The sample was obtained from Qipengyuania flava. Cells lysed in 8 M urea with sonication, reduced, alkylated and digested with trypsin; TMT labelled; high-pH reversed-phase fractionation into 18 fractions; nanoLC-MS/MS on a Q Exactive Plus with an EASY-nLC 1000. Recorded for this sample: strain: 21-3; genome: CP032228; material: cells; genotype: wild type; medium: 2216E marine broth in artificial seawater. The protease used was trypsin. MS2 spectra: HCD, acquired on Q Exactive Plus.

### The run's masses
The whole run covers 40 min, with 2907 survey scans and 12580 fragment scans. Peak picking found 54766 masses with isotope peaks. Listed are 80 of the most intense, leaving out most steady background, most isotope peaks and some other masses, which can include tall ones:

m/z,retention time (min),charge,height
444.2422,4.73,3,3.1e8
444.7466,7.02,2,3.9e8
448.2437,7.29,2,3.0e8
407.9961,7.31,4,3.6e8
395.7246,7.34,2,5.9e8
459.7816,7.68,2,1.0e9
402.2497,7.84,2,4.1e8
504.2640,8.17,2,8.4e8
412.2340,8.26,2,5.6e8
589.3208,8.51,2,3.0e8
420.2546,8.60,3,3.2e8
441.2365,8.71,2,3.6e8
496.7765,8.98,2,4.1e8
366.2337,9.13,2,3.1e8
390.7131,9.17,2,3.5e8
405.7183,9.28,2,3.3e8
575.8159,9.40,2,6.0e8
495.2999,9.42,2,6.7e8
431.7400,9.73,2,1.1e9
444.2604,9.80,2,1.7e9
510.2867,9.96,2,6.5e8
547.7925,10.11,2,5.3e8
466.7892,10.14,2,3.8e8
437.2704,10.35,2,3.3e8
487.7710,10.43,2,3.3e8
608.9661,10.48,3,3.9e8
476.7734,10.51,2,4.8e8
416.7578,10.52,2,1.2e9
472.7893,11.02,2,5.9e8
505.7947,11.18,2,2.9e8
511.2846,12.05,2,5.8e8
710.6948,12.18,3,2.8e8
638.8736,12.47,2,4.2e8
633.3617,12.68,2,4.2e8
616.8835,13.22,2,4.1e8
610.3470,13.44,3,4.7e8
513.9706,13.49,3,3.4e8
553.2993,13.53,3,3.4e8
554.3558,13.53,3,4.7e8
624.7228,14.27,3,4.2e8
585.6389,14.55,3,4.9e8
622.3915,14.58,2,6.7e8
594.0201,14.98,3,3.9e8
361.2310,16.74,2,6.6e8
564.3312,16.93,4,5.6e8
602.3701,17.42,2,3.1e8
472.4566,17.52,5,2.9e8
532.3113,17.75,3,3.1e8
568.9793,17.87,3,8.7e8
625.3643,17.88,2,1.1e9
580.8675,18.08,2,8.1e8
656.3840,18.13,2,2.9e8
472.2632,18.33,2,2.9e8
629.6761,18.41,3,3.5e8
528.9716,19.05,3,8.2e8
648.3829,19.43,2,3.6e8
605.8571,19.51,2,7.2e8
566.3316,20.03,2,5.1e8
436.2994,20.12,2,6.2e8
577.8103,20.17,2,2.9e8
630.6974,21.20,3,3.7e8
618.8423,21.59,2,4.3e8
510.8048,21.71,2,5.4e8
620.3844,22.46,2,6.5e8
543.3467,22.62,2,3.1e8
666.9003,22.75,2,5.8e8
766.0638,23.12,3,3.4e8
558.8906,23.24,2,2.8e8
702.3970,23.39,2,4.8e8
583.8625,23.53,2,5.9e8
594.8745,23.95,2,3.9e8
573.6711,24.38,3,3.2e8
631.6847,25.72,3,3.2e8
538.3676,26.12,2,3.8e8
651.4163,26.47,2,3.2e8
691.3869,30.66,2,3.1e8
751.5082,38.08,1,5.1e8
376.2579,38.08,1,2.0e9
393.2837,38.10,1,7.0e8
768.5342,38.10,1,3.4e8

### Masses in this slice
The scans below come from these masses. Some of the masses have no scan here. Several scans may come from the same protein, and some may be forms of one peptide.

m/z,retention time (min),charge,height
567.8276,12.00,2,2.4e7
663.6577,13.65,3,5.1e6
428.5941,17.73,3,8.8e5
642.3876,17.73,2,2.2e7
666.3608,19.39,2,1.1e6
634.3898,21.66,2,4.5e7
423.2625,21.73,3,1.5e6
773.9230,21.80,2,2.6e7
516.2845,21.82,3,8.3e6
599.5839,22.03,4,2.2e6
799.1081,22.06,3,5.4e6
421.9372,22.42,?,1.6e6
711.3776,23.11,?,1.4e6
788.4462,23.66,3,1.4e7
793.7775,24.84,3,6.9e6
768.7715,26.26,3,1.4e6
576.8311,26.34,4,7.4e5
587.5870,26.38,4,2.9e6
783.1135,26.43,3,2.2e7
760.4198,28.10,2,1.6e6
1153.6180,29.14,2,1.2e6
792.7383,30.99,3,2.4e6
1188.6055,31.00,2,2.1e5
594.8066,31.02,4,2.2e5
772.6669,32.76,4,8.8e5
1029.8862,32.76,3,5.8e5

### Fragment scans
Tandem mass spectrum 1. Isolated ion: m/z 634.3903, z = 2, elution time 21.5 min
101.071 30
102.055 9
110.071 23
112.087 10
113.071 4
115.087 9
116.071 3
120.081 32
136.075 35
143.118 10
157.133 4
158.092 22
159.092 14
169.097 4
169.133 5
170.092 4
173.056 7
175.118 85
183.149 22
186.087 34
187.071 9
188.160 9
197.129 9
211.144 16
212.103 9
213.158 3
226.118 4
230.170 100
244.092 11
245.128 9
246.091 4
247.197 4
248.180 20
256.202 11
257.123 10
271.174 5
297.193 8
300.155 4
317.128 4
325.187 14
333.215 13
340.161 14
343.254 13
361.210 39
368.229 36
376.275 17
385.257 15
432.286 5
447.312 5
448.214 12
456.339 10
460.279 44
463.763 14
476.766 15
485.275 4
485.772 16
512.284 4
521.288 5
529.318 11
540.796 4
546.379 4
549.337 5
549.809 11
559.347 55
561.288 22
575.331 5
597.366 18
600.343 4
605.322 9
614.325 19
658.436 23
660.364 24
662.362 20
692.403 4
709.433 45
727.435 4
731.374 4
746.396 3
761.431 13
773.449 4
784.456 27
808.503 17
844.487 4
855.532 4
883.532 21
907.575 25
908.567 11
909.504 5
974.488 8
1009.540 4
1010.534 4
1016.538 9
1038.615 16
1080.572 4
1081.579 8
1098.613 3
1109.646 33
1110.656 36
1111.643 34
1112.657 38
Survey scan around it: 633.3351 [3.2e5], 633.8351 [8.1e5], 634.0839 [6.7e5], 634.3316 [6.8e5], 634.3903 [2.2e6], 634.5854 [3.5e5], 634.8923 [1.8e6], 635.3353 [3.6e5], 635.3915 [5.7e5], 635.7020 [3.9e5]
Putative IDs:
  [+229.1629]-MVVPAGVPIR (prob. 0.99)
From: Cytochrome c oxidase subunit 2 (EKJ_12630, A0A3T1CHE7, Qipengyuania flava)
Fragment ions: 112.087 [R-NH3 immonium] | 158.092 [y1-NH3+] | 175.118 [y1+] | 226.118 [internal-PAG] | 230.170 [cleaved tag] | 271.174 [y5++] | 325.187 [internal-VPAG] | 333.215 [a1+] | 361.210 [b1+] | 368.229 [y3-NH3+] | 385.257 [y3+] | 432.286 [a2+] | 460.279 [b2+] | 559.347 [b3+] | 692.403 [y7-NH3+] | 709.433 [y7+] | 727.435 [b5+] | 784.456 [b6+] | 808.503 [y8+] | 855.532 [a7+] | 883.532 [b7+] | 907.575 [y9+]

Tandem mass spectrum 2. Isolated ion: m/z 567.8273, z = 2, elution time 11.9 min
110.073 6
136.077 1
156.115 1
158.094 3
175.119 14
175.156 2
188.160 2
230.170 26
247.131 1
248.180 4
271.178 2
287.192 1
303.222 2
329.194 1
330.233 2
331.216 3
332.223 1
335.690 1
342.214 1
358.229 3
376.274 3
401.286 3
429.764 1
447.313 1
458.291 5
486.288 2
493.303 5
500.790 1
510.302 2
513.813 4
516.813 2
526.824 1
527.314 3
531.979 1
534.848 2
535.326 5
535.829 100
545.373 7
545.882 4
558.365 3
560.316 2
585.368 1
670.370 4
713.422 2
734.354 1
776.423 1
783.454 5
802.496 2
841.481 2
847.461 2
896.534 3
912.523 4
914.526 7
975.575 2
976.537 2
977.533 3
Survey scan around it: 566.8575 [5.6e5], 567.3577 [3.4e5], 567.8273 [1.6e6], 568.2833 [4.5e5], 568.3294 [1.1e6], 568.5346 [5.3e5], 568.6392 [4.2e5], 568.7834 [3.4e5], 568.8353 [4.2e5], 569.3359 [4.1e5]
Putative IDs:
  [+229.1629]-QQM[+15.9949]TLLR (prob. 0.90)
From: Large ribosomal subunit protein bL21 (rplU, A0A222EXE4, Qipengyuania flava)
Fragment ions: 158.094 [y1-NH3+] | 175.119 [y1+] | 230.170 [cleaved tag] | 271.178 [y2-NH3+] | 330.233 [a1+] | 358.229 [b1+] | 401.286 [y3+] | 458.291 [a2+] | 486.288 [b2+] | 535.829 [precursor-CH4SO++] | 585.368 [y5-CH4SO+] | 670.370 [b4-CH4SO+] | 783.454 [b5-CH4SO+] | 847.461 [b5+] | 896.534 [b6-CH4SO+]

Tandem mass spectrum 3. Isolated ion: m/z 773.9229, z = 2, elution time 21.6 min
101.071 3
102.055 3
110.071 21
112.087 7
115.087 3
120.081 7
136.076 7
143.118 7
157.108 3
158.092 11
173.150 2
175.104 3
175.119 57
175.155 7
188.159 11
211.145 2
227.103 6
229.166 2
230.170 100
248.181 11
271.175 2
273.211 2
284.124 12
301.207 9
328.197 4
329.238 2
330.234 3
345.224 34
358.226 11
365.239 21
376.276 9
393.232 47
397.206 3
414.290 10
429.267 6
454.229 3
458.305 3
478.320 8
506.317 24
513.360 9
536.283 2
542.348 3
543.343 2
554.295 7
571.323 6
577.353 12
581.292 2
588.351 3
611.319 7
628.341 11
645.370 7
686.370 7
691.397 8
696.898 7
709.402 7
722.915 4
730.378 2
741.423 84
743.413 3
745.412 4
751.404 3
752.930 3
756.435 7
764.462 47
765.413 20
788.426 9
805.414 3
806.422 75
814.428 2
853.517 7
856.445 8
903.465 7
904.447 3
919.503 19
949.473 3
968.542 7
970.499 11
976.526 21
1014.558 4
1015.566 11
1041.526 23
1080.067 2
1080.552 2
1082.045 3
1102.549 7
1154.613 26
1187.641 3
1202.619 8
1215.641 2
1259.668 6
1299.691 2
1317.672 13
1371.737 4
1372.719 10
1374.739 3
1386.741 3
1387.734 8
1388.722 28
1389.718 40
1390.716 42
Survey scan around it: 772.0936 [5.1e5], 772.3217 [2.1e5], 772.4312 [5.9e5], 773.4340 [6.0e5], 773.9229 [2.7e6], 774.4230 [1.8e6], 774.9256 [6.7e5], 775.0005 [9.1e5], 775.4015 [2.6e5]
Putative IDs:
  [+229.1629]-YLANDLGPEGIR (prob. 0.99)
From: Enoyl-[acyl-carrier-protein] reductase [NADH] (D0Y83_11490, A0A5P6NCR5, Qipengyuania flava)
Fragment ions: 102.055 [E immonium] | 112.087 [R-NH3 immonium] | 136.076 [Y immonium] | 157.108 [y1-H2O+] | 158.092 [y1-NH3+] | 175.119 [y1+] | 227.103 [internal-PE] | 230.170 [cleaved tag] | 271.175 [y2-NH3+] | 284.124 [internal-GPE] | 328.197 [y3-NH3+] | 345.224 [y3+] | 365.239 [a1+] | 393.232 [b1+] | 397.206 [internal-LGPE] | 478.320 [a2+] | 506.317 [b2+] | 554.295 [y5-NH3+] | 571.323 [y5+] | 577.353 [b3+] | 611.319 [y6-NH3+] | 628.341 [y6+] | 691.397 [b4+] | 741.423 [y7+] | 765.413 [precursor-NH3++] | 806.422 [b5+] | 856.445 [y8+] | 919.503 [b6+] | 970.499 [y9+] | 976.526 [b7+] | 1041.526 [y10+] | 1154.613 [y11+] | 1202.619 [b9+] | 1372.719 [b11+]

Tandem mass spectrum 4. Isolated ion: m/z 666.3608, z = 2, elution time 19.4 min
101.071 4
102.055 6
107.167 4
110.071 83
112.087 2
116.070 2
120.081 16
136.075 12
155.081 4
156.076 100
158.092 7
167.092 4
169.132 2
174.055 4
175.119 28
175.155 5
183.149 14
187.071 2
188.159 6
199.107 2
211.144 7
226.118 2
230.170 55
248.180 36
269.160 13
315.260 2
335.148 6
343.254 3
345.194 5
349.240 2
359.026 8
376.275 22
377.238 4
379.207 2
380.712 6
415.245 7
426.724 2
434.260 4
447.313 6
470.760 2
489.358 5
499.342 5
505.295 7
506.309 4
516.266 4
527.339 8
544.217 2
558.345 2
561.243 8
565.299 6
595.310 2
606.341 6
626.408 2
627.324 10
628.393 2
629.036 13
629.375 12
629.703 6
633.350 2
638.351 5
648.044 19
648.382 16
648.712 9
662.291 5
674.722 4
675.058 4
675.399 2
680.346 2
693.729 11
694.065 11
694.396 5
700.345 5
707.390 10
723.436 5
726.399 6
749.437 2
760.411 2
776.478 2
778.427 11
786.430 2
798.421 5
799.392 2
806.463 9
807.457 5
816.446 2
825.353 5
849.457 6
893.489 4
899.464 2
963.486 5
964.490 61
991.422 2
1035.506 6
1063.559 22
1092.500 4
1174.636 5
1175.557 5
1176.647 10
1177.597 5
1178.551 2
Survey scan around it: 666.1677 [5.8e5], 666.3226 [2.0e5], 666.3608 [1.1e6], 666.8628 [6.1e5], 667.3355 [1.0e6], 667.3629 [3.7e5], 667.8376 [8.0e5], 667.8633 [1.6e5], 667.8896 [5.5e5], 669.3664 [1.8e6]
Putative IDs:
  [+229.1629]-FQTTAADVIH (prob. 0.99)
From: Cytochrome c oxidase subunit 2 (EKJ_12630, A0A3T1CHE7, Qipengyuania flava)
Fragment ions: 101.071 [Q immonium] | 110.071 [H immonium] | 120.081 [F immonium] | 156.076 [y1+] | 230.170 [cleaved tag] | 269.160 [y2+] | 349.240 [a1+] | 377.238 [b1+] | 505.295 [b2+] | 606.341 [b3+] | 707.390 [b4+] | 760.411 [b5-H2O+] | 778.427 [b5+] | 849.457 [b6+] | 964.490 [b7+] | 1063.559 [b8+] | 1176.647 [b9+]

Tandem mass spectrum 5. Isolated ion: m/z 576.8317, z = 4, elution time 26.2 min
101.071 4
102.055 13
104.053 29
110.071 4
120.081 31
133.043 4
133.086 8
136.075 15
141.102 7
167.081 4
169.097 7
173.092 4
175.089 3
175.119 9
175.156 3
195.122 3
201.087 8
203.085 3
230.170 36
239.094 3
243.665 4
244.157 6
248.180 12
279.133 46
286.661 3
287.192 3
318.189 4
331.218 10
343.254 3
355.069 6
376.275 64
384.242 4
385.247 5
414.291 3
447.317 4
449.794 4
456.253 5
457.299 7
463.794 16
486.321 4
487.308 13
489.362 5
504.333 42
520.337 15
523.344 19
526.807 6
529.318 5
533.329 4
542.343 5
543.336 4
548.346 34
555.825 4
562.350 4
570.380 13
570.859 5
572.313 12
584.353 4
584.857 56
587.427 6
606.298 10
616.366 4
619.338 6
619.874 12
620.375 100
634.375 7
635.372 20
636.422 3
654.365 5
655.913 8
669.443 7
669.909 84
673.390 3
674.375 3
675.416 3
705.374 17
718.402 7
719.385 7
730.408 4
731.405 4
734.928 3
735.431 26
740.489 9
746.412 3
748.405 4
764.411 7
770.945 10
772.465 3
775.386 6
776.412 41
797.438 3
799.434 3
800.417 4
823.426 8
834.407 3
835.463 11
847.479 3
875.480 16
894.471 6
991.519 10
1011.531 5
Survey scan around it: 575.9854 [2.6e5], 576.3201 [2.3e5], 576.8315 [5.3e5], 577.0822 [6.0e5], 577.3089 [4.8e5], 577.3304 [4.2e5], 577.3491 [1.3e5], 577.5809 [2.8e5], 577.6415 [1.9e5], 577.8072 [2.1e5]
Putative IDs:
  [+229.1629]-K[+229.1629]PNQIEAVMAEMQK[+229.1629] (prob. 0.99)
From: Crotonase/enoyl-CoA hydratase family protein (D0Y83_15400, A0A5P6NF45, Qipengyuania flava)
Fragment ions: 101.071 [Q immonium] | 102.055 [E immonium] | 104.053 [M immonium] | 173.092 [internal-EA-CO] | 175.089 [internal-MA-CO] | 201.087 [internal-EA] | 203.085 [internal-MA] | 230.170 [cleaved tag] | 244.157 [y2-NH3++] | 318.189 [y3++] | 376.275 [y1+] | 463.794 [b4++] | 486.321 [y2-H2O+] | 487.308 [y2-NH3+] | 504.333 [y2+] | 520.337 [b5++] | 584.857 [b6++] | 587.427 [b1+] | 620.375 [b7++] | 635.372 [y3+] | 669.909 [b8++] | 735.431 [b9++] | 746.412 [y4-H2O+] | 764.411 [y4+] | 770.945 [b10++]

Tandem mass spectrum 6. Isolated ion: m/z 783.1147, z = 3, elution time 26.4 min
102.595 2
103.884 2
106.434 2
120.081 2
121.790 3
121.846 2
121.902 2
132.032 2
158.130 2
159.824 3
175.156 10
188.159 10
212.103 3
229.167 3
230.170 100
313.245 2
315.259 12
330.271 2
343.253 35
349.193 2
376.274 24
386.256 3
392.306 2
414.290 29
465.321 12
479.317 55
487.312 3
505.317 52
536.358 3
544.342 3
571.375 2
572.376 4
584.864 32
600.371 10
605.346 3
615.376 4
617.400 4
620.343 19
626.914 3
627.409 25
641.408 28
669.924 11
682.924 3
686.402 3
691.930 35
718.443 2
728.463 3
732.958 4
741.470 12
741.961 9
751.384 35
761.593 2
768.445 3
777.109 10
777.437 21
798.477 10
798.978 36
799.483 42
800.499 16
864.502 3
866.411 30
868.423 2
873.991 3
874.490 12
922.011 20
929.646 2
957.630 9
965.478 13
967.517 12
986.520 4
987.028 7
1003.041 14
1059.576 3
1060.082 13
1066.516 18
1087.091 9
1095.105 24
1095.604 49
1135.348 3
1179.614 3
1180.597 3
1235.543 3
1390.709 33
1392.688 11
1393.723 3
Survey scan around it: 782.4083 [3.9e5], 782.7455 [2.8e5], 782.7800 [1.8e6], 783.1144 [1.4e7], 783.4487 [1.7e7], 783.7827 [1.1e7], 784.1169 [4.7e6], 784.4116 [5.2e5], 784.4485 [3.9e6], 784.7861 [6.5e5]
Putative IDs:
  [+229.1629]-LAWK[+229.1629]PNLTVDMDEK[+229.1629] (prob. 0.99)
From: Probable transcriptional regulatory protein D0Y83_01040 (D0Y83_01040, A0A222ET33, Qipengyuania flava)
Fragment ions: 212.103 [internal-PN] | 230.170 [cleaved tag] | 315.259 [a1+] | 343.253 [b1+] | 376.274 [y1+] | 414.290 [b2+] | 479.317 [b4++] | 487.312 [y2-H2O+] | 505.317 [y2+] | 544.342 [internal-WK[+229.1629]] | 572.376 [a3+] | 584.864 [b6++] | 600.371 [b3+] | 615.376 [internal-AWK[+229.1629]] | 620.343 [y3+] | 641.408 [b7++] | 682.924 [b8-H2O++] | 691.930 [b8++] | 732.958 [b9-NH3++] | 741.470 [b9++] | 751.384 [y4+] | 777.109 [precursor-H2O+++] | 777.437 [precursor-NH3+++] | 798.978 [b10++] | 799.483 [b10++ isotope] | 864.502 [b11++] | 866.411 [y5+] | 874.490 [y11++] | 922.011 [b12++] | 957.630 [b4+] | 965.478 [y6+] | 967.517 [y12++] | 986.520 [b13++] | 987.028 [b13++ isotope] | 1003.041 [y13++] | 1066.516 [y7+] | 1179.614 [y8+] | 1390.709 [y10+]

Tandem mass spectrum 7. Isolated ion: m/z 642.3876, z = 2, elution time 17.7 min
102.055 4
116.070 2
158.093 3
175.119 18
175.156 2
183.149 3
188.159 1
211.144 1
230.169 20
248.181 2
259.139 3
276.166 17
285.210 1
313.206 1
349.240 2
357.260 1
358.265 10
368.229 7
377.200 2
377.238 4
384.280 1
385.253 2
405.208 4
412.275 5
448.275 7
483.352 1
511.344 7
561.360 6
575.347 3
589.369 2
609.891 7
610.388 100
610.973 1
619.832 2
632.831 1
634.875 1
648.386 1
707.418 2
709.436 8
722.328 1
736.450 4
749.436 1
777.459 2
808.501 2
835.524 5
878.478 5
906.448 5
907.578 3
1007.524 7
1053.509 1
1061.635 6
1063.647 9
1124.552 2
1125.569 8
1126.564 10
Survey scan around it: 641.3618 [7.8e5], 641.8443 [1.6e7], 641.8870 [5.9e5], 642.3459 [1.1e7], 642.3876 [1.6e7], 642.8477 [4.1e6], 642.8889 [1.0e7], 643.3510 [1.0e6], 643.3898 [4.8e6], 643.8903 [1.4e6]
Compared with scan 1, the neutral mass is about 15.99 Da heavier. Shared peaks include scan 1's y1+, y3+, y7+, y8+ and y9+. Shifted by that mass: that scan's b1+ to 377.200, b3+ to 575.347.
Putative IDs:
  [+229.1629]-M[+15.9949]VVPAGVPIR (prob. 0.99)
From: Cytochrome c oxidase subunit 2 (EKJ_12630, A0A3T1CHE7, Qipengyuania flava)
Fragment ions: 158.093 [y1-NH3+] | 175.119 [y1+] | 230.169 [cleaved tag] | 368.229 [y3-NH3+] | 377.200 [b1+] | 385.253 [y3+] | 412.275 [b2-CH4SO+] | 448.275 [a2+] | 511.344 [b3-CH4SO+] | 575.347 [b3+] | 610.388 [precursor-CH4SO++] | 709.436 [y7+] | 736.450 [b6-CH4SO+] | 808.501 [y8+] | 835.524 [b7-CH4SO+] | 907.578 [y9+]
Probably co-isolated: [+229.1629]-FAISTEETR (2+, m/z 641.84): 276.166 [y2+] | 405.208 [y3+] | 561.360 [b3+] | 648.386 [b4+] | 722.328 [y6+] | 749.436 [b5+] | 878.478 [b6+] | 906.448 [y8+] | 1007.524 [b7+]

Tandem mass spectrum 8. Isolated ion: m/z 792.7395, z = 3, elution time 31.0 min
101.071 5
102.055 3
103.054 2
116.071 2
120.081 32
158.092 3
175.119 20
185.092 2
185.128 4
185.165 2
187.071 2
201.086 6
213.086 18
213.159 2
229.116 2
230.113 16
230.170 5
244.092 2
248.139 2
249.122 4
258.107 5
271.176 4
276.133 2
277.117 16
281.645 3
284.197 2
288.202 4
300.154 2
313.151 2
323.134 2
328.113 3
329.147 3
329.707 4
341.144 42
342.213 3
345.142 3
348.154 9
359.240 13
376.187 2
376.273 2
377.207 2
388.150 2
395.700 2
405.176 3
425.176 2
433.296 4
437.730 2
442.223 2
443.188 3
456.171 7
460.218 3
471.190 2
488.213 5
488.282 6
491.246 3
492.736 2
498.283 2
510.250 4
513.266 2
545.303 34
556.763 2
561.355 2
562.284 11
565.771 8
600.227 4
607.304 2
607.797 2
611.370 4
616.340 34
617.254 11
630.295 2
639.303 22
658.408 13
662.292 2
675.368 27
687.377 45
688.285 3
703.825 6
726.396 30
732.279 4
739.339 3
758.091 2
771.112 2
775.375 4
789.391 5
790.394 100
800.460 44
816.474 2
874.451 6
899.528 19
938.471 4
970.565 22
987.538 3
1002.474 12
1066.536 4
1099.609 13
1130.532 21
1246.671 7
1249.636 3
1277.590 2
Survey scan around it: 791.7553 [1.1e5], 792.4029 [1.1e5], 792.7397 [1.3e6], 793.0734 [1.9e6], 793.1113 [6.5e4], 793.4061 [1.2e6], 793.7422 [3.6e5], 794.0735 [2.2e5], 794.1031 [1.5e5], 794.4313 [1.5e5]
Putative IDs:
  [+229.1629]-M[+15.9949]NALDPDQFEAVLAAGEALR (prob. 0.99)
From: Crotonase/enoyl-CoA hydratase family protein (D0Y83_15400, A0A5P6NF45, Qipengyuania flava)
Fragment ions: 101.071 [Q immonium] | 102.055 [E immonium] | 120.081 [F immonium] | 158.092 [y1-NH3+] | 175.119 [y1+] | 185.092 [internal-DP-CO] | 185.128 [internal-AL] | 185.165 [internal-VL-CO] | 187.071 [internal-GE] | 201.086 [internal-EA] | 213.086 [internal-DP] | 213.159 [internal-VL] | 229.116 [internal-LD] | 230.170 [cleaved tag] | 244.092 [internal-DQ] | 248.139 [internal-QF-CO] | 249.122 [internal-FE-CO] | 258.107 [internal-AGE] | 271.176 [y2-NH3+] | 276.133 [internal-QF] | 277.117 [internal-FE] | 284.197 [internal-AVL] | 288.202 [y2+] | 300.154 [internal-ALD] | 328.113 [internal-DPD] | 329.147 [internal-AAGE] | 341.144 [internal-PDQ] | 342.213 [y3-NH3+] | 348.154 [internal-FEA] | 359.240 [y3+] | 377.207 [b1+] | 405.176 [internal-QFE] | 456.171 [internal-DPDQ] | 488.213 [internal-PDQF] | 488.282 [y4+] | 491.246 [b2+] | 498.283 [b3-CH4SO+] | 545.303 [y5+] | 562.284 [b3+] | 611.370 [b4-CH4SO+] | 616.340 [y6+] | 617.254 [internal-PDQFE] | 675.368 [b4+] | 687.377 [y7+] | 726.396 [b5-CH4SO+] | 790.394 [b5+] | 800.460 [y8+] | 899.528 [y9+] | 938.471 [b7-CH4SO+] | 970.565 [y10+] | 1002.474 [b7+] | 1066.536 [b8-CH4SO+] | 1099.609 [y11+] | 1130.532 [b8+] | 1246.671 [y12+] | 1277.590 [b9+]

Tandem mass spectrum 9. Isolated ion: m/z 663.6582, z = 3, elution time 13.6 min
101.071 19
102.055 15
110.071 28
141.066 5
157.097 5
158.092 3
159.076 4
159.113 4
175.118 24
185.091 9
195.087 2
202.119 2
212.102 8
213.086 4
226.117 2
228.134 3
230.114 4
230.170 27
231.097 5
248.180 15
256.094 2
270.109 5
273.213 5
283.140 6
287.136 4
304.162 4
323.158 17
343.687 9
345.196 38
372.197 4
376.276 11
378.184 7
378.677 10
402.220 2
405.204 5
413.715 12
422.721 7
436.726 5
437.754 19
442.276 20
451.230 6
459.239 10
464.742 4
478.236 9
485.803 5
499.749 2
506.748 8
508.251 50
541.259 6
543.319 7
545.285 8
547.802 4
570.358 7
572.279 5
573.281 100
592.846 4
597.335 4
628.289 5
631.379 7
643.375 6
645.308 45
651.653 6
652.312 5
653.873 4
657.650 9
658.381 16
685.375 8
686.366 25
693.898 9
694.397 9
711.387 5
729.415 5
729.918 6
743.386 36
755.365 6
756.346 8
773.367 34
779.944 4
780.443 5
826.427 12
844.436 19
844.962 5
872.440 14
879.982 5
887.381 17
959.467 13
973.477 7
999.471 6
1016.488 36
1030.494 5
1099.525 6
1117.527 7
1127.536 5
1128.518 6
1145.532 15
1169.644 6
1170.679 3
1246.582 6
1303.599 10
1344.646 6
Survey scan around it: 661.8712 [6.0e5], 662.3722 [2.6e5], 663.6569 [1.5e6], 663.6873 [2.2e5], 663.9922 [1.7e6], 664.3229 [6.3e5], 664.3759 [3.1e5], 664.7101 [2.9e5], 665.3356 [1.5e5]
Putative IDs:
  [+229.1629]-N[+0.9840]GGNLGTEGSVQHGFER (prob. 0.99)
From: Probable transcriptional regulatory protein D0Y83_01040 (D0Y83_01040, A0A222ET33, Qipengyuania flava)
Fragment ions: 101.071 [Q immonium] | 102.055 [E immonium] | 110.071 [H immonium] | 141.066 [internal-GT-H2O] | 158.092 [y1-NH3+] | 159.076 [internal-GT] | 175.118 [y1+] | 195.087 [internal-HG] | 213.086 [internal-TE-H2O] | 226.117 [y3++] | 228.134 [internal-NL] | 230.170 [cleaved tag] | 231.097 [internal-TE] | 287.136 [y2-NH3+] | 304.162 [y2+] | 323.158 [y5++] | 345.196 [b1+] | 378.184 [y6-H2O++] | 378.677 [y6-NH3++] | 402.220 [b2+] | 451.230 [y3+] | 459.239 [b3+] | 508.251 [y4+] | 545.285 [a4+] | 573.281 [b4+] | 628.289 [y5-NH3+] | 645.308 [y5+] | 657.650 [precursor-H2O+++] | 686.366 [b5+] | 743.386 [b6+] | 756.346 [y6-NH3+] | 773.367 [y6+] | 826.427 [b7-H2O+] | 844.436 [b7+] | 872.440 [y7+] | 959.467 [y8+] | 973.477 [b8+] | 999.471 [y9-NH3+] | 1016.488 [y9+] | 1030.494 [b9+] | 1099.525 [b10-H2O+] | 1117.527 [b10+] | 1145.532 [y10+] | 1246.582 [y11+] | 1303.599 [y12+] | 1344.646 [b12+]

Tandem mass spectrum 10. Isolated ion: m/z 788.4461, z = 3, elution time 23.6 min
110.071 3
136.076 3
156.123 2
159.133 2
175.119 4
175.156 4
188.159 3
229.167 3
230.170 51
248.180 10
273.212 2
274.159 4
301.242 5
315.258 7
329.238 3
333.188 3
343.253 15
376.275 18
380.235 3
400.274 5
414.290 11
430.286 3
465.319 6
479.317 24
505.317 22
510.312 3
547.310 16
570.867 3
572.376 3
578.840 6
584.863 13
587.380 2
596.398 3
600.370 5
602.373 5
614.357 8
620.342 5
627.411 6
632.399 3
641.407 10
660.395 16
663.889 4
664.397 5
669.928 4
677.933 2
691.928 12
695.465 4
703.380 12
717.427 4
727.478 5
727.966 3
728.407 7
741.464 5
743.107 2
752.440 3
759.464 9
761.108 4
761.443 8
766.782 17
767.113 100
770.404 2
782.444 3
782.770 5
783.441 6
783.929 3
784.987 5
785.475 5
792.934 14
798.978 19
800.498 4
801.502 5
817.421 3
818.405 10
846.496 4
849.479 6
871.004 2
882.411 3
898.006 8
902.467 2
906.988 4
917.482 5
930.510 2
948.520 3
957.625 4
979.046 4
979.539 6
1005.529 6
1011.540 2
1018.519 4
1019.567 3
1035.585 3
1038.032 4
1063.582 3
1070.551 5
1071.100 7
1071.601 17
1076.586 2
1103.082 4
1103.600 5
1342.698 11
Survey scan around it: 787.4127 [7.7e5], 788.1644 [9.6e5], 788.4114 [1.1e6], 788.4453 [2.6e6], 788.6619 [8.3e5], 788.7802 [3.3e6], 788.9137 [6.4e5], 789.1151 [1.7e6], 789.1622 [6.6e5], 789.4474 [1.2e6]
Compared with scan 6, this peptide measures about 15.99 Da heavier. Shared peaks include that scan's b6++, b7++, b8++, b9++, b10++, y1+, y2+ and y3+. Shifted by that mass: that scan's y5+ to 882.411.
Putative IDs:
  [+229.1629]-LAWK[+229.1629]PNLTVDM[+15.9949]DEK[+229.1629] (prob. 0.99)
From: Probable transcriptional regulatory protein D0Y83_01040 (D0Y83_01040, A0A222ET33, Qipengyuania flava)
Fragment ions: 230.170 [cleaved tag] | 315.258 [a1+] | 343.253 [b1+] | 376.275 [y1+] | 414.290 [b2+] | 479.317 [b4++] | 505.317 [y2+] | 572.376 [a3+] | 584.863 [b6++] | 600.370 [b3+] | 620.342 [y3+] | 632.399 [b7-H2O++] | 641.407 [b7++] | 691.928 [b8++] | 703.380 [y4-CH4SO+] | 741.464 [b9++] | 767.113 [precursor-CH4SO+++] | 782.444 [precursor-H2O+++] | 782.770 [precursor-NH3+++] | 798.978 [b10++] | 818.405 [y5-CH4SO+] | 882.411 [y5+] | 957.625 [b4+] | 1018.519 [y7-CH4SO+] | 1342.698 [y10-CH4SO+]

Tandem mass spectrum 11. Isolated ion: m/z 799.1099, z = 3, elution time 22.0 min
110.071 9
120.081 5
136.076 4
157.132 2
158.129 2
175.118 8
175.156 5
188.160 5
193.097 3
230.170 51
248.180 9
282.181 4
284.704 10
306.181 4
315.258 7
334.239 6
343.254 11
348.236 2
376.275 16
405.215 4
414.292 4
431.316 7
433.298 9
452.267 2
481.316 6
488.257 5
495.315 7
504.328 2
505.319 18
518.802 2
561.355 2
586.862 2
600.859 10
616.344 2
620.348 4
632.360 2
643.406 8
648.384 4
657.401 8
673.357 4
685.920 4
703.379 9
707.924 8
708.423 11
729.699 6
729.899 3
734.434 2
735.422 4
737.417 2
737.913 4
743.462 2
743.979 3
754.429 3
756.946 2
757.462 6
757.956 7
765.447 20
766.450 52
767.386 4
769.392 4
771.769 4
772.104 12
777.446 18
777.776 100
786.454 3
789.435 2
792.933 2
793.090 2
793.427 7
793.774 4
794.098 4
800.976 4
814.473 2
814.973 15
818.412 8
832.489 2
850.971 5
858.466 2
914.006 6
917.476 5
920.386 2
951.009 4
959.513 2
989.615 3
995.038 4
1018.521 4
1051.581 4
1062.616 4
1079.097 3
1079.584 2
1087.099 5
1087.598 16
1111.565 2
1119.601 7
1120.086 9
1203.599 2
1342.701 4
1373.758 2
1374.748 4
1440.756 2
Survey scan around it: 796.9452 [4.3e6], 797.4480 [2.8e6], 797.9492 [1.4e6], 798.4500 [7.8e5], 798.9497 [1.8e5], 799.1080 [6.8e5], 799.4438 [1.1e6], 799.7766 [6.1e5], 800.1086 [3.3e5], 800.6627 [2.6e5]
Against scan 10, the neutral mass is about 31.99 Da heavier. The peaks in common include that scan's b1+, b2+, y1+, y2+ and y3+. Moved by the same mass, divided by the ion's charge: scan 10's b3+ to 632.360, b4+ to 989.615, b4++ to 495.315, b6++ to 600.859, b7++ to 657.401.
Putative IDs:
  [+229.1629]-LAW[+31.9898]K[+229.1629]PNLTVDM[+15.9949]DEK[+229.1629] (prob. 0.90)
From: Probable transcriptional regulatory protein D0Y83_01040 (D0Y83_01040, A0A222ET33, Qipengyuania flava)
Fragment ions: 230.170 [cleaved tag] | 315.258 [a1+] | 343.254 [b1+] | 376.275 [y1+] | 414.292 [b2+] | 495.315 [b4++] | 505.319 [y2+] | 600.859 [b6++] | 620.348 [y3+] | 632.360 [b3+] | 657.401 [b7++] | 703.379 [y4-CH4SO+] | 707.924 [b8++] | 708.423 [b8++ isotope] | 757.462 [b9++] | 757.956 [b9++ isotope] | 767.386 [y4+] | 777.776 [precursor-CH4SO+++] | 793.427 [precursor-NH3+++] | 814.973 [b10++] | 818.412 [y5-CH4SO+] | 917.476 [y6-CH4SO+] | 989.615 [b4+] | 1018.521 [y13-NH3++] | 1342.701 [y10-CH4SO+]

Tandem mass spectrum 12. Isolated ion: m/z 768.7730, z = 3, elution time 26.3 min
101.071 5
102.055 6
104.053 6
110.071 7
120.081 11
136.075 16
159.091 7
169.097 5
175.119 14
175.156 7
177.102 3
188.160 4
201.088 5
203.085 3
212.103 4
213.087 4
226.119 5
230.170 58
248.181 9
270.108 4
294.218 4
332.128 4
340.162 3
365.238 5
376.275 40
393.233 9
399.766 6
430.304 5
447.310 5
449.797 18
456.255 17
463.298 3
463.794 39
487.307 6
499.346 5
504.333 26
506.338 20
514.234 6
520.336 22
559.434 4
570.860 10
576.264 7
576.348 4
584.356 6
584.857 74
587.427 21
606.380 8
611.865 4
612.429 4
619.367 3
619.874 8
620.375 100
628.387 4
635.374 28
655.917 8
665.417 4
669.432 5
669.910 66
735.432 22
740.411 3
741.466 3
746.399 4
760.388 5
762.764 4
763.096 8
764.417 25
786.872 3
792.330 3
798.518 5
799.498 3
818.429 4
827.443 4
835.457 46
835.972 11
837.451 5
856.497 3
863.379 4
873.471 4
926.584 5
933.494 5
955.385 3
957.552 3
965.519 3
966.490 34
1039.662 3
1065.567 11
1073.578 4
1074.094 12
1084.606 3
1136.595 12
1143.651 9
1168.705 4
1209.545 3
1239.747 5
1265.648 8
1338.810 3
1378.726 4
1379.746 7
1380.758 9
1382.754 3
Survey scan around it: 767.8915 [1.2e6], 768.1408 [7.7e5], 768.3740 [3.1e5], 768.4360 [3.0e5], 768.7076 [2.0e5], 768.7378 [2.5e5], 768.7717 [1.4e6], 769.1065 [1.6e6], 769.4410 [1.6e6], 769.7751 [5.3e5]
Same neutral mass as scan 5, at another charge and at about the same time. The peaks in common include scan 5's b6++, b7++, b8++, b9++, y1+, y2+, y3+ and y4+.
Putative IDs:
  [+229.1629]-K[+229.1629]PNQIEAVMAEMQK[+229.1629] (prob. 0.99)
From: Crotonase/enoyl-CoA hydratase family protein (D0Y83_15400, A0A5P6NF45, Qipengyuania flava)
Fragment ions: 101.071 [Q immonium] | 102.055 [E immonium] | 104.053 [M immonium] | 201.088 [internal-EA] | 203.085 [internal-MA] | 212.103 [internal-PN] | 230.170 [cleaved tag] | 294.218 [b1++] | 332.128 [internal-MAE] | 340.162 [internal-PNQ] | 376.275 [y1+] | 399.766 [b3++] | 463.794 [b4++] | 487.307 [y2-NH3+] | 504.333 [y2+] | 520.336 [b5++] | 559.434 [a1+] | 576.348 [b6-NH3++] | 584.857 [b6++] | 587.427 [b1+] | 611.865 [b7-NH3++] | 620.375 [b7++] | 635.374 [y3+] | 669.910 [b8++] | 735.432 [b9++] | 746.399 [y4-H2O+] | 762.764 [precursor-H2O+++] | 763.096 [precursor-NH3+++] | 764.417 [y4+] | 798.518 [b3+] | 818.429 [y5-NH3+] | 835.457 [y5+] | 926.584 [b4+] | 966.490 [y6+] | 1039.662 [b5+] | 1065.567 [y7+] | 1136.595 [y8+] | 1168.705 [b6+] | 1239.747 [b7+] | 1265.648 [y9+] | 1338.810 [b8+] | 1378.726 [y10+]

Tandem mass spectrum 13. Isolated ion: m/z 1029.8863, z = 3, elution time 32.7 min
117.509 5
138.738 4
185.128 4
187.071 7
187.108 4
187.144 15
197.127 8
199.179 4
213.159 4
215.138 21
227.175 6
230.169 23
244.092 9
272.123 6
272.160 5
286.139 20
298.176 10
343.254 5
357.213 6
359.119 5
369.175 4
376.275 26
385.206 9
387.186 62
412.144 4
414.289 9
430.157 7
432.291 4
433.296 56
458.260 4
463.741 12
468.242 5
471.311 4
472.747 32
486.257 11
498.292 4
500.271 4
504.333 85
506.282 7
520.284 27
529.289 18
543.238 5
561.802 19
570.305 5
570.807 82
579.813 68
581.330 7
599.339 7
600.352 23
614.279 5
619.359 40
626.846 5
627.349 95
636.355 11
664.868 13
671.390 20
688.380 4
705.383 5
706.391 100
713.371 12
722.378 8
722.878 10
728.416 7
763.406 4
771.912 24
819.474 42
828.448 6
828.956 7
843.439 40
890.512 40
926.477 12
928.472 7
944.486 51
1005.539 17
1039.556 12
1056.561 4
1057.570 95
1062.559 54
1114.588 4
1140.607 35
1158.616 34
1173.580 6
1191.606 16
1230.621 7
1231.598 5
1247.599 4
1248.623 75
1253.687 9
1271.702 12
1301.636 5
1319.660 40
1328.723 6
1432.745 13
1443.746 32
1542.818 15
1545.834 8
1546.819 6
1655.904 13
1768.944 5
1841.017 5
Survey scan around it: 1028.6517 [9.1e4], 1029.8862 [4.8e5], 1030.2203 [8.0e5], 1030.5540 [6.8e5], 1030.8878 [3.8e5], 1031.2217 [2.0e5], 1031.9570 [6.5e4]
Putative IDs:
  [+229.1629]-LAGEAGDTITLGDVLLAGEGDALSDAGK[+229.1629] (prob. 0.99)
From: Large ribosomal subunit protein bL21 (rplU, A0A222EXE4, Qipengyuania flava)
Fragment ions: 185.128 [internal-LA] | 187.071 [internal-GE] | 187.144 [internal-TI-CO] | 197.127 [internal-TI-H2O] | 199.179 [internal-LL-CO] | 213.159 [internal-VL] | 215.138 [internal-TI] | 227.175 [internal-LL] | 230.169 [cleaved tag] | 244.092 [internal-AGD] | 272.123 [internal-GDV] | 272.160 [internal-TLG] | 286.139 [internal-LGD] | 343.254 [b1+] | 359.119 [internal-GEGD] | 376.275 [y1+] | 385.206 [internal-LGDV] | 387.186 [internal-GDTI] | 414.289 [b2+] | 433.296 [y2+] | 471.311 [b3+] | 504.333 [y3+] | 600.352 [b4+] | 619.359 [y4+] | 671.390 [b5+] | 688.380 [y5-H2O+] | 706.391 [y5+] | 728.416 [b6+] | 819.474 [y6+] | 843.439 [b7+] | 890.512 [y7+] | 926.477 [b8-H2O+] | 944.486 [b8+] | 1005.539 [y8+] | 1039.556 [b9-H2O+] | 1057.570 [b9+] | 1062.559 [y9+] | 1114.588 [y21-NH3++] | 1140.607 [b10-H2O+] | 1158.616 [b10+] | 1191.606 [y10+] | 1230.621 [y11-H2O+] | 1231.598 [y11-NH3+] | 1248.623 [y11+] | 1253.687 [b11-H2O+] | 1271.702 [b11+] | 1319.660 [y12+] | 1328.723 [b12+] | 1432.745 [y13+] | 1443.746 [b13+] | 1542.818 [b14+] | 1545.834 [y14+] | 1655.904 [b15+]

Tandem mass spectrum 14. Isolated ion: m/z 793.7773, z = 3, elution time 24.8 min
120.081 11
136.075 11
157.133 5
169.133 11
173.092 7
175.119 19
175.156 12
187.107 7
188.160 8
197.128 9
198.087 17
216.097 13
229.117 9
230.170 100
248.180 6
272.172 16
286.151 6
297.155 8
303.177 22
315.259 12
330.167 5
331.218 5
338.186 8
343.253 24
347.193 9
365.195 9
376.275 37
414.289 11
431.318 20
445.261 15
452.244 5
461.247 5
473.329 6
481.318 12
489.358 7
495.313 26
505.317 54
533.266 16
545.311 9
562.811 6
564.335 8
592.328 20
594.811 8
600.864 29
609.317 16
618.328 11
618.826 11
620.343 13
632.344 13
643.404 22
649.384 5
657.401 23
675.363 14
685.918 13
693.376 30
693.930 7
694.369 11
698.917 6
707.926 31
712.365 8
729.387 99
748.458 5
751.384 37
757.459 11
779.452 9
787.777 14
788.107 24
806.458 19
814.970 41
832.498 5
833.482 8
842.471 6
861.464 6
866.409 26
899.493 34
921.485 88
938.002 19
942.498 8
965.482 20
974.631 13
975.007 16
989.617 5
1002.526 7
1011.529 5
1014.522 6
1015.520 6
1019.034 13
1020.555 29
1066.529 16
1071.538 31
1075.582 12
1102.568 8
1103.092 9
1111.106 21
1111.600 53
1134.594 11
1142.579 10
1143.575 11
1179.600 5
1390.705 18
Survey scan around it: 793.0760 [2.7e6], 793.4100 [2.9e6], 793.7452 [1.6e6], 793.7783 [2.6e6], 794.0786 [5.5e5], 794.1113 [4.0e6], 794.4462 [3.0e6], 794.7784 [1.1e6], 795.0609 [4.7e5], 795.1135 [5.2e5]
Against scan 11, the neutral mass is about 16.00 Da lighter. The peaks in common include scan 11's b6++, b7++, b8++, b9++, b10++, y1+, y2+ and y3+. Moved by the same mass: that scan's y4+ to 751.384.
Putative IDs:
  [+229.1629]-LAW[+31.9898]K[+229.1629]PNLTVDMDEK[+229.1629] (prob. 0.90)
From: Probable transcriptional regulatory protein D0Y83_01040 (D0Y83_01040, A0A222ET33, Qipengyuania flava)
Fragment ions: 230.170 [cleaved tag] | 315.259 [a1+] | 343.253 [b1+] | 376.275 [y1+] | 414.289 [b2+] | 495.313 [b4++] | 505.317 [y2+] | 600.864 [b6++] | 620.343 [y3+] | 657.401 [b7++] | 698.917 [b8-H2O++] | 707.926 [b8++] | 748.458 [b9-H2O++] | 751.384 [y4+] | 757.459 [b9++] | 787.777 [precursor-H2O+++] | 788.107 [precursor-NH3+++] | 806.458 [b10-NH3++] | 814.970 [b10++] | 866.409 [y5+] | 938.002 [b12++] | 965.482 [y6+] | 975.007 [y12-NH3++] | 989.617 [b4+] | 1002.526 [b13++] | 1019.034 [y13++] | 1066.529 [y7+] | 1179.600 [y8+] | 1390.705 [y10+]

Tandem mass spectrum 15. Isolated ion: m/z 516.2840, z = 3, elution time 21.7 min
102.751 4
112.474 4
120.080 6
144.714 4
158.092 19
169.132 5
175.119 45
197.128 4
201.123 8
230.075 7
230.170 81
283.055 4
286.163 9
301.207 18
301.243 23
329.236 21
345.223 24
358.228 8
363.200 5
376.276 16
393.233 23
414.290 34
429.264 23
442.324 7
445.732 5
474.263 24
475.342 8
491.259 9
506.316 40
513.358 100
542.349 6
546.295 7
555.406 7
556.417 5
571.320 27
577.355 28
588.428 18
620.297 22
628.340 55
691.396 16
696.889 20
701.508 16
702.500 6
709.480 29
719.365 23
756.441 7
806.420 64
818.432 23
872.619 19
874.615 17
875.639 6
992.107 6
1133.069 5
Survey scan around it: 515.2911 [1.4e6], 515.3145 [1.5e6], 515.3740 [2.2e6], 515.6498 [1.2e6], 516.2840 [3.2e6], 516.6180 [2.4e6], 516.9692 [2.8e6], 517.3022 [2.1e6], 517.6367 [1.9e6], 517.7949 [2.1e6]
The same neutral mass as scan 3, in a different charge state and at about the same time. Recurring here: scan 3's b2+, b3+, b4+, b5+, y1+, y3+, y5+ and y6+.
Putative IDs:
  [+229.1629]-YLANDLGPEGIR (prob. 0.99)
From: Enoyl-[acyl-carrier-protein] reductase [NADH] (D0Y83_11490, A0A5P6NCR5, Qipengyuania flava)
Fragment ions: 158.092 [y1-NH3+] | 175.119 [y1+] | 230.170 [cleaved tag] | 286.163 [y5++] | 345.223 [y3+] | 393.233 [b1+] | 474.263 [y4+] | 506.316 [b2+] | 571.320 [y5+] | 577.355 [b3+] | 628.340 [y6+] | 691.396 [b4+] | 806.420 [b5+]

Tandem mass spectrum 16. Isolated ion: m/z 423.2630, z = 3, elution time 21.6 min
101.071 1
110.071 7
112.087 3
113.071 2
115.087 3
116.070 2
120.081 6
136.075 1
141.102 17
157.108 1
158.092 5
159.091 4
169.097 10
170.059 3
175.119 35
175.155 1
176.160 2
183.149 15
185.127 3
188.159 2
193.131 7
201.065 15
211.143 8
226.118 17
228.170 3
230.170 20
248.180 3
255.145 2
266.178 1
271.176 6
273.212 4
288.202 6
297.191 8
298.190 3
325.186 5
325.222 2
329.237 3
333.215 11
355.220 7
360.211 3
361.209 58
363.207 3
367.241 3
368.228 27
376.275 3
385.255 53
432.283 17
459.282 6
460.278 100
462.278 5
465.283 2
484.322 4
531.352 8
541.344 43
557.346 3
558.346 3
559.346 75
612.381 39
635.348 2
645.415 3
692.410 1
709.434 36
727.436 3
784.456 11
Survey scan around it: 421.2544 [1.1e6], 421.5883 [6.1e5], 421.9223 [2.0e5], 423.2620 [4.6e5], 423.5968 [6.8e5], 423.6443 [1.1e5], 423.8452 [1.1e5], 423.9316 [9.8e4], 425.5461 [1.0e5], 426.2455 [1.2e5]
Same neutral mass as scan 1, in a different charge state and at about the same time. The peaks in common include scan 1's b2+, b3+, b5+, b6+, y1+, y3+, y5++ and y7+.
Putative IDs:
  [+229.1629]-MVVPAGVPIR (prob. 0.99)
From: Cytochrome c oxidase subunit 2 (EKJ_12630, A0A3T1CHE7, Qipengyuania flava)
Fragment ions: 112.087 [R-NH3 immonium] | 141.102 [internal-PA-CO] | 157.108 [y1-H2O+] | 158.092 [y1-NH3+] | 169.097 [internal-PA] | 175.119 [y1+] | 183.149 [internal-PI-CO] | 193.131 [y3++] | 211.143 [internal-PI] | 226.118 [internal-PAG] | 230.170 [cleaved tag] | 271.176 [y5++] | 288.202 [y2+] | 325.186 [internal-VPAG] | 333.215 [a1+] | 355.220 [y7++] | 361.209 [b1+] | 367.241 [y3-H2O+] | 368.228 [y3-NH3+] | 385.255 [y3+] | 432.283 [a2+] | 460.278 [b2+] | 484.322 [y4+] | 531.352 [a3+] | 541.344 [y5+] | 559.346 [b3+] | 612.381 [y6+] | 692.410 [y7-NH3+] | 709.434 [y7+] | 727.436 [b5+] | 784.456 [b6+]

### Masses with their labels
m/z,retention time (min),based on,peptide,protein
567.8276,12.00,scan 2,[+229.1629]-QQM[+15.9949]TLLR,rplU
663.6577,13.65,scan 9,[+229.1629]-N[+0.9840]GGNLGTEGSVQHGFER,Probable transcriptional regulatory protein D0Y83_01040 (A0A222ET33)
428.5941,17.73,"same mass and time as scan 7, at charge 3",[+229.1629]-M[+15.9949]VVPAGVPIR,Cytochrome c oxidase subunit 2 (A0A3T1CHE7)
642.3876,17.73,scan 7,[+229.1629]-M[+15.9949]VVPAGVPIR,Cytochrome c oxidase subunit 2 (A0A3T1CHE7)
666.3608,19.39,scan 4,[+229.1629]-FQTTAADVIH,Cytochrome c oxidase subunit 2 (A0A3T1CHE7)
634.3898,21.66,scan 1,[+229.1629]-MVVPAGVPIR,Cytochrome c oxidase subunit 2 (A0A3T1CHE7)
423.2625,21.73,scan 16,[+229.1629]-MVVPAGVPIR,Cytochrome c oxidase subunit 2 (A0A3T1CHE7)
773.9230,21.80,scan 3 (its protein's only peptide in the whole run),[+229.1629]-YLANDLGPEGIR,Enoyl-[acyl-carrier-protein] reductase [NADH] (A0A5P6NCR5) (rests on one peptide)
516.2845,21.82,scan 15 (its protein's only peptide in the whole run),[+229.1629]-YLANDLGPEGIR,Enoyl-[acyl-carrier-protein] reductase [NADH] (A0A5P6NCR5) (rests on one peptide)
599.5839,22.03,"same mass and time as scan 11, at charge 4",[+229.1629]-LAW[+31.9898]K[+229.1629]PNLTVDM[+15.9949]DEK[+229.1629],Probable transcriptional regulatory protein D0Y83_01040 (A0A222ET33)
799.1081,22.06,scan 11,[+229.1629]-LAW[+31.9898]K[+229.1629]PNLTVDM[+15.9949]DEK[+229.1629],Probable transcriptional regulatory protein D0Y83_01040 (A0A222ET33)
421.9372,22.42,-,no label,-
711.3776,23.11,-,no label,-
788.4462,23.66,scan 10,[+229.1629]-LAWK[+229.1629]PNLTVDM[+15.9949]DEK[+229.1629],Probable transcriptional regulatory protein D0Y83_01040 (A0A222ET33)
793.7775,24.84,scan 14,[+229.1629]-LAW[+31.9898]K[+229.1629]PNLTVDMDEK[+229.1629],Probable transcriptional regulatory protein D0Y83_01040 (A0A222ET33)
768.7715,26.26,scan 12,[+229.1629]-K[+229.1629]PNQIEAVMAEMQK[+229.1629],Crotonase/enoyl-CoA hydratase family protein (A0A5P6NF45)
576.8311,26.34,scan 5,[+229.1629]-K[+229.1629]PNQIEAVMAEMQK[+229.1629],Crotonase/enoyl-CoA hydratase family protein (A0A5P6NF45)
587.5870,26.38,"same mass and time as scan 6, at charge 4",[+229.1629]-LAWK[+229.1629]PNLTVDMDEK[+229.1629],Probable transcriptional regulatory protein D0Y83_01040 (A0A222ET33)
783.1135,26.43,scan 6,[+229.1629]-LAWK[+229.1629]PNLTVDMDEK[+229.1629],Probable transcriptional regulatory protein D0Y83_01040 (A0A222ET33)
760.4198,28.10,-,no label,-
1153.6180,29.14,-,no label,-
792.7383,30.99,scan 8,[+229.1629]-M[+15.9949]NALDPDQFEAVLAAGEALR,Crotonase/enoyl-CoA hydratase family protein (A0A5P6NF45)
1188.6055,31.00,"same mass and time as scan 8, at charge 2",[+229.1629]-M[+15.9949]NALDPDQFEAVLAAGEALR,Crotonase/enoyl-CoA hydratase family protein (A0A5P6NF45)
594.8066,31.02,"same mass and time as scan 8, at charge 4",[+229.1629]-M[+15.9949]NALDPDQFEAVLAAGEALR,Crotonase/enoyl-CoA hydratase family protein (A0A5P6NF45)
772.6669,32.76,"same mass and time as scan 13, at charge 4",[+229.1629]-LAGEAGDTITLGDVLLAGEGDALSDAGK[+229.1629],rplU
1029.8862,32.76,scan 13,[+229.1629]-LAGEAGDTITLGDVLLAGEGDALSDAGK[+229.1629],rplU

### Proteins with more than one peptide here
- Scans 1, 4, 7 and 16: 2 peptides of Cytochrome c oxidase subunit 2 (EKJ_12630, A0A3T1CHE7, Qipengyuania flava). These scans cover residues 226-245 of its 346 residues.
- Scans 2 and 13: 2 peptides of Large ribosomal subunit protein bL21 (rplU, A0A222EXE4, Qipengyuania flava). These scans cover residues 25-52 and 87-93 of its 140 residues.
- Scans 5, 8 and 12: 2 peptides of Crotonase/enoyl-CoA hydratase family protein (D0Y83_15400, A0A5P6NF45, Qipengyuania flava). These scans cover residues 27-46 and 244-257 of its 265 residues.
- Scans 6, 9, 10, 11 and 14: 2 peptides of Probable transcriptional regulatory protein D0Y83_01040 (D0Y83_01040, A0A222ET33, Qipengyuania flava). These scans cover residues 119-135 and 198-211 of its 248 residues.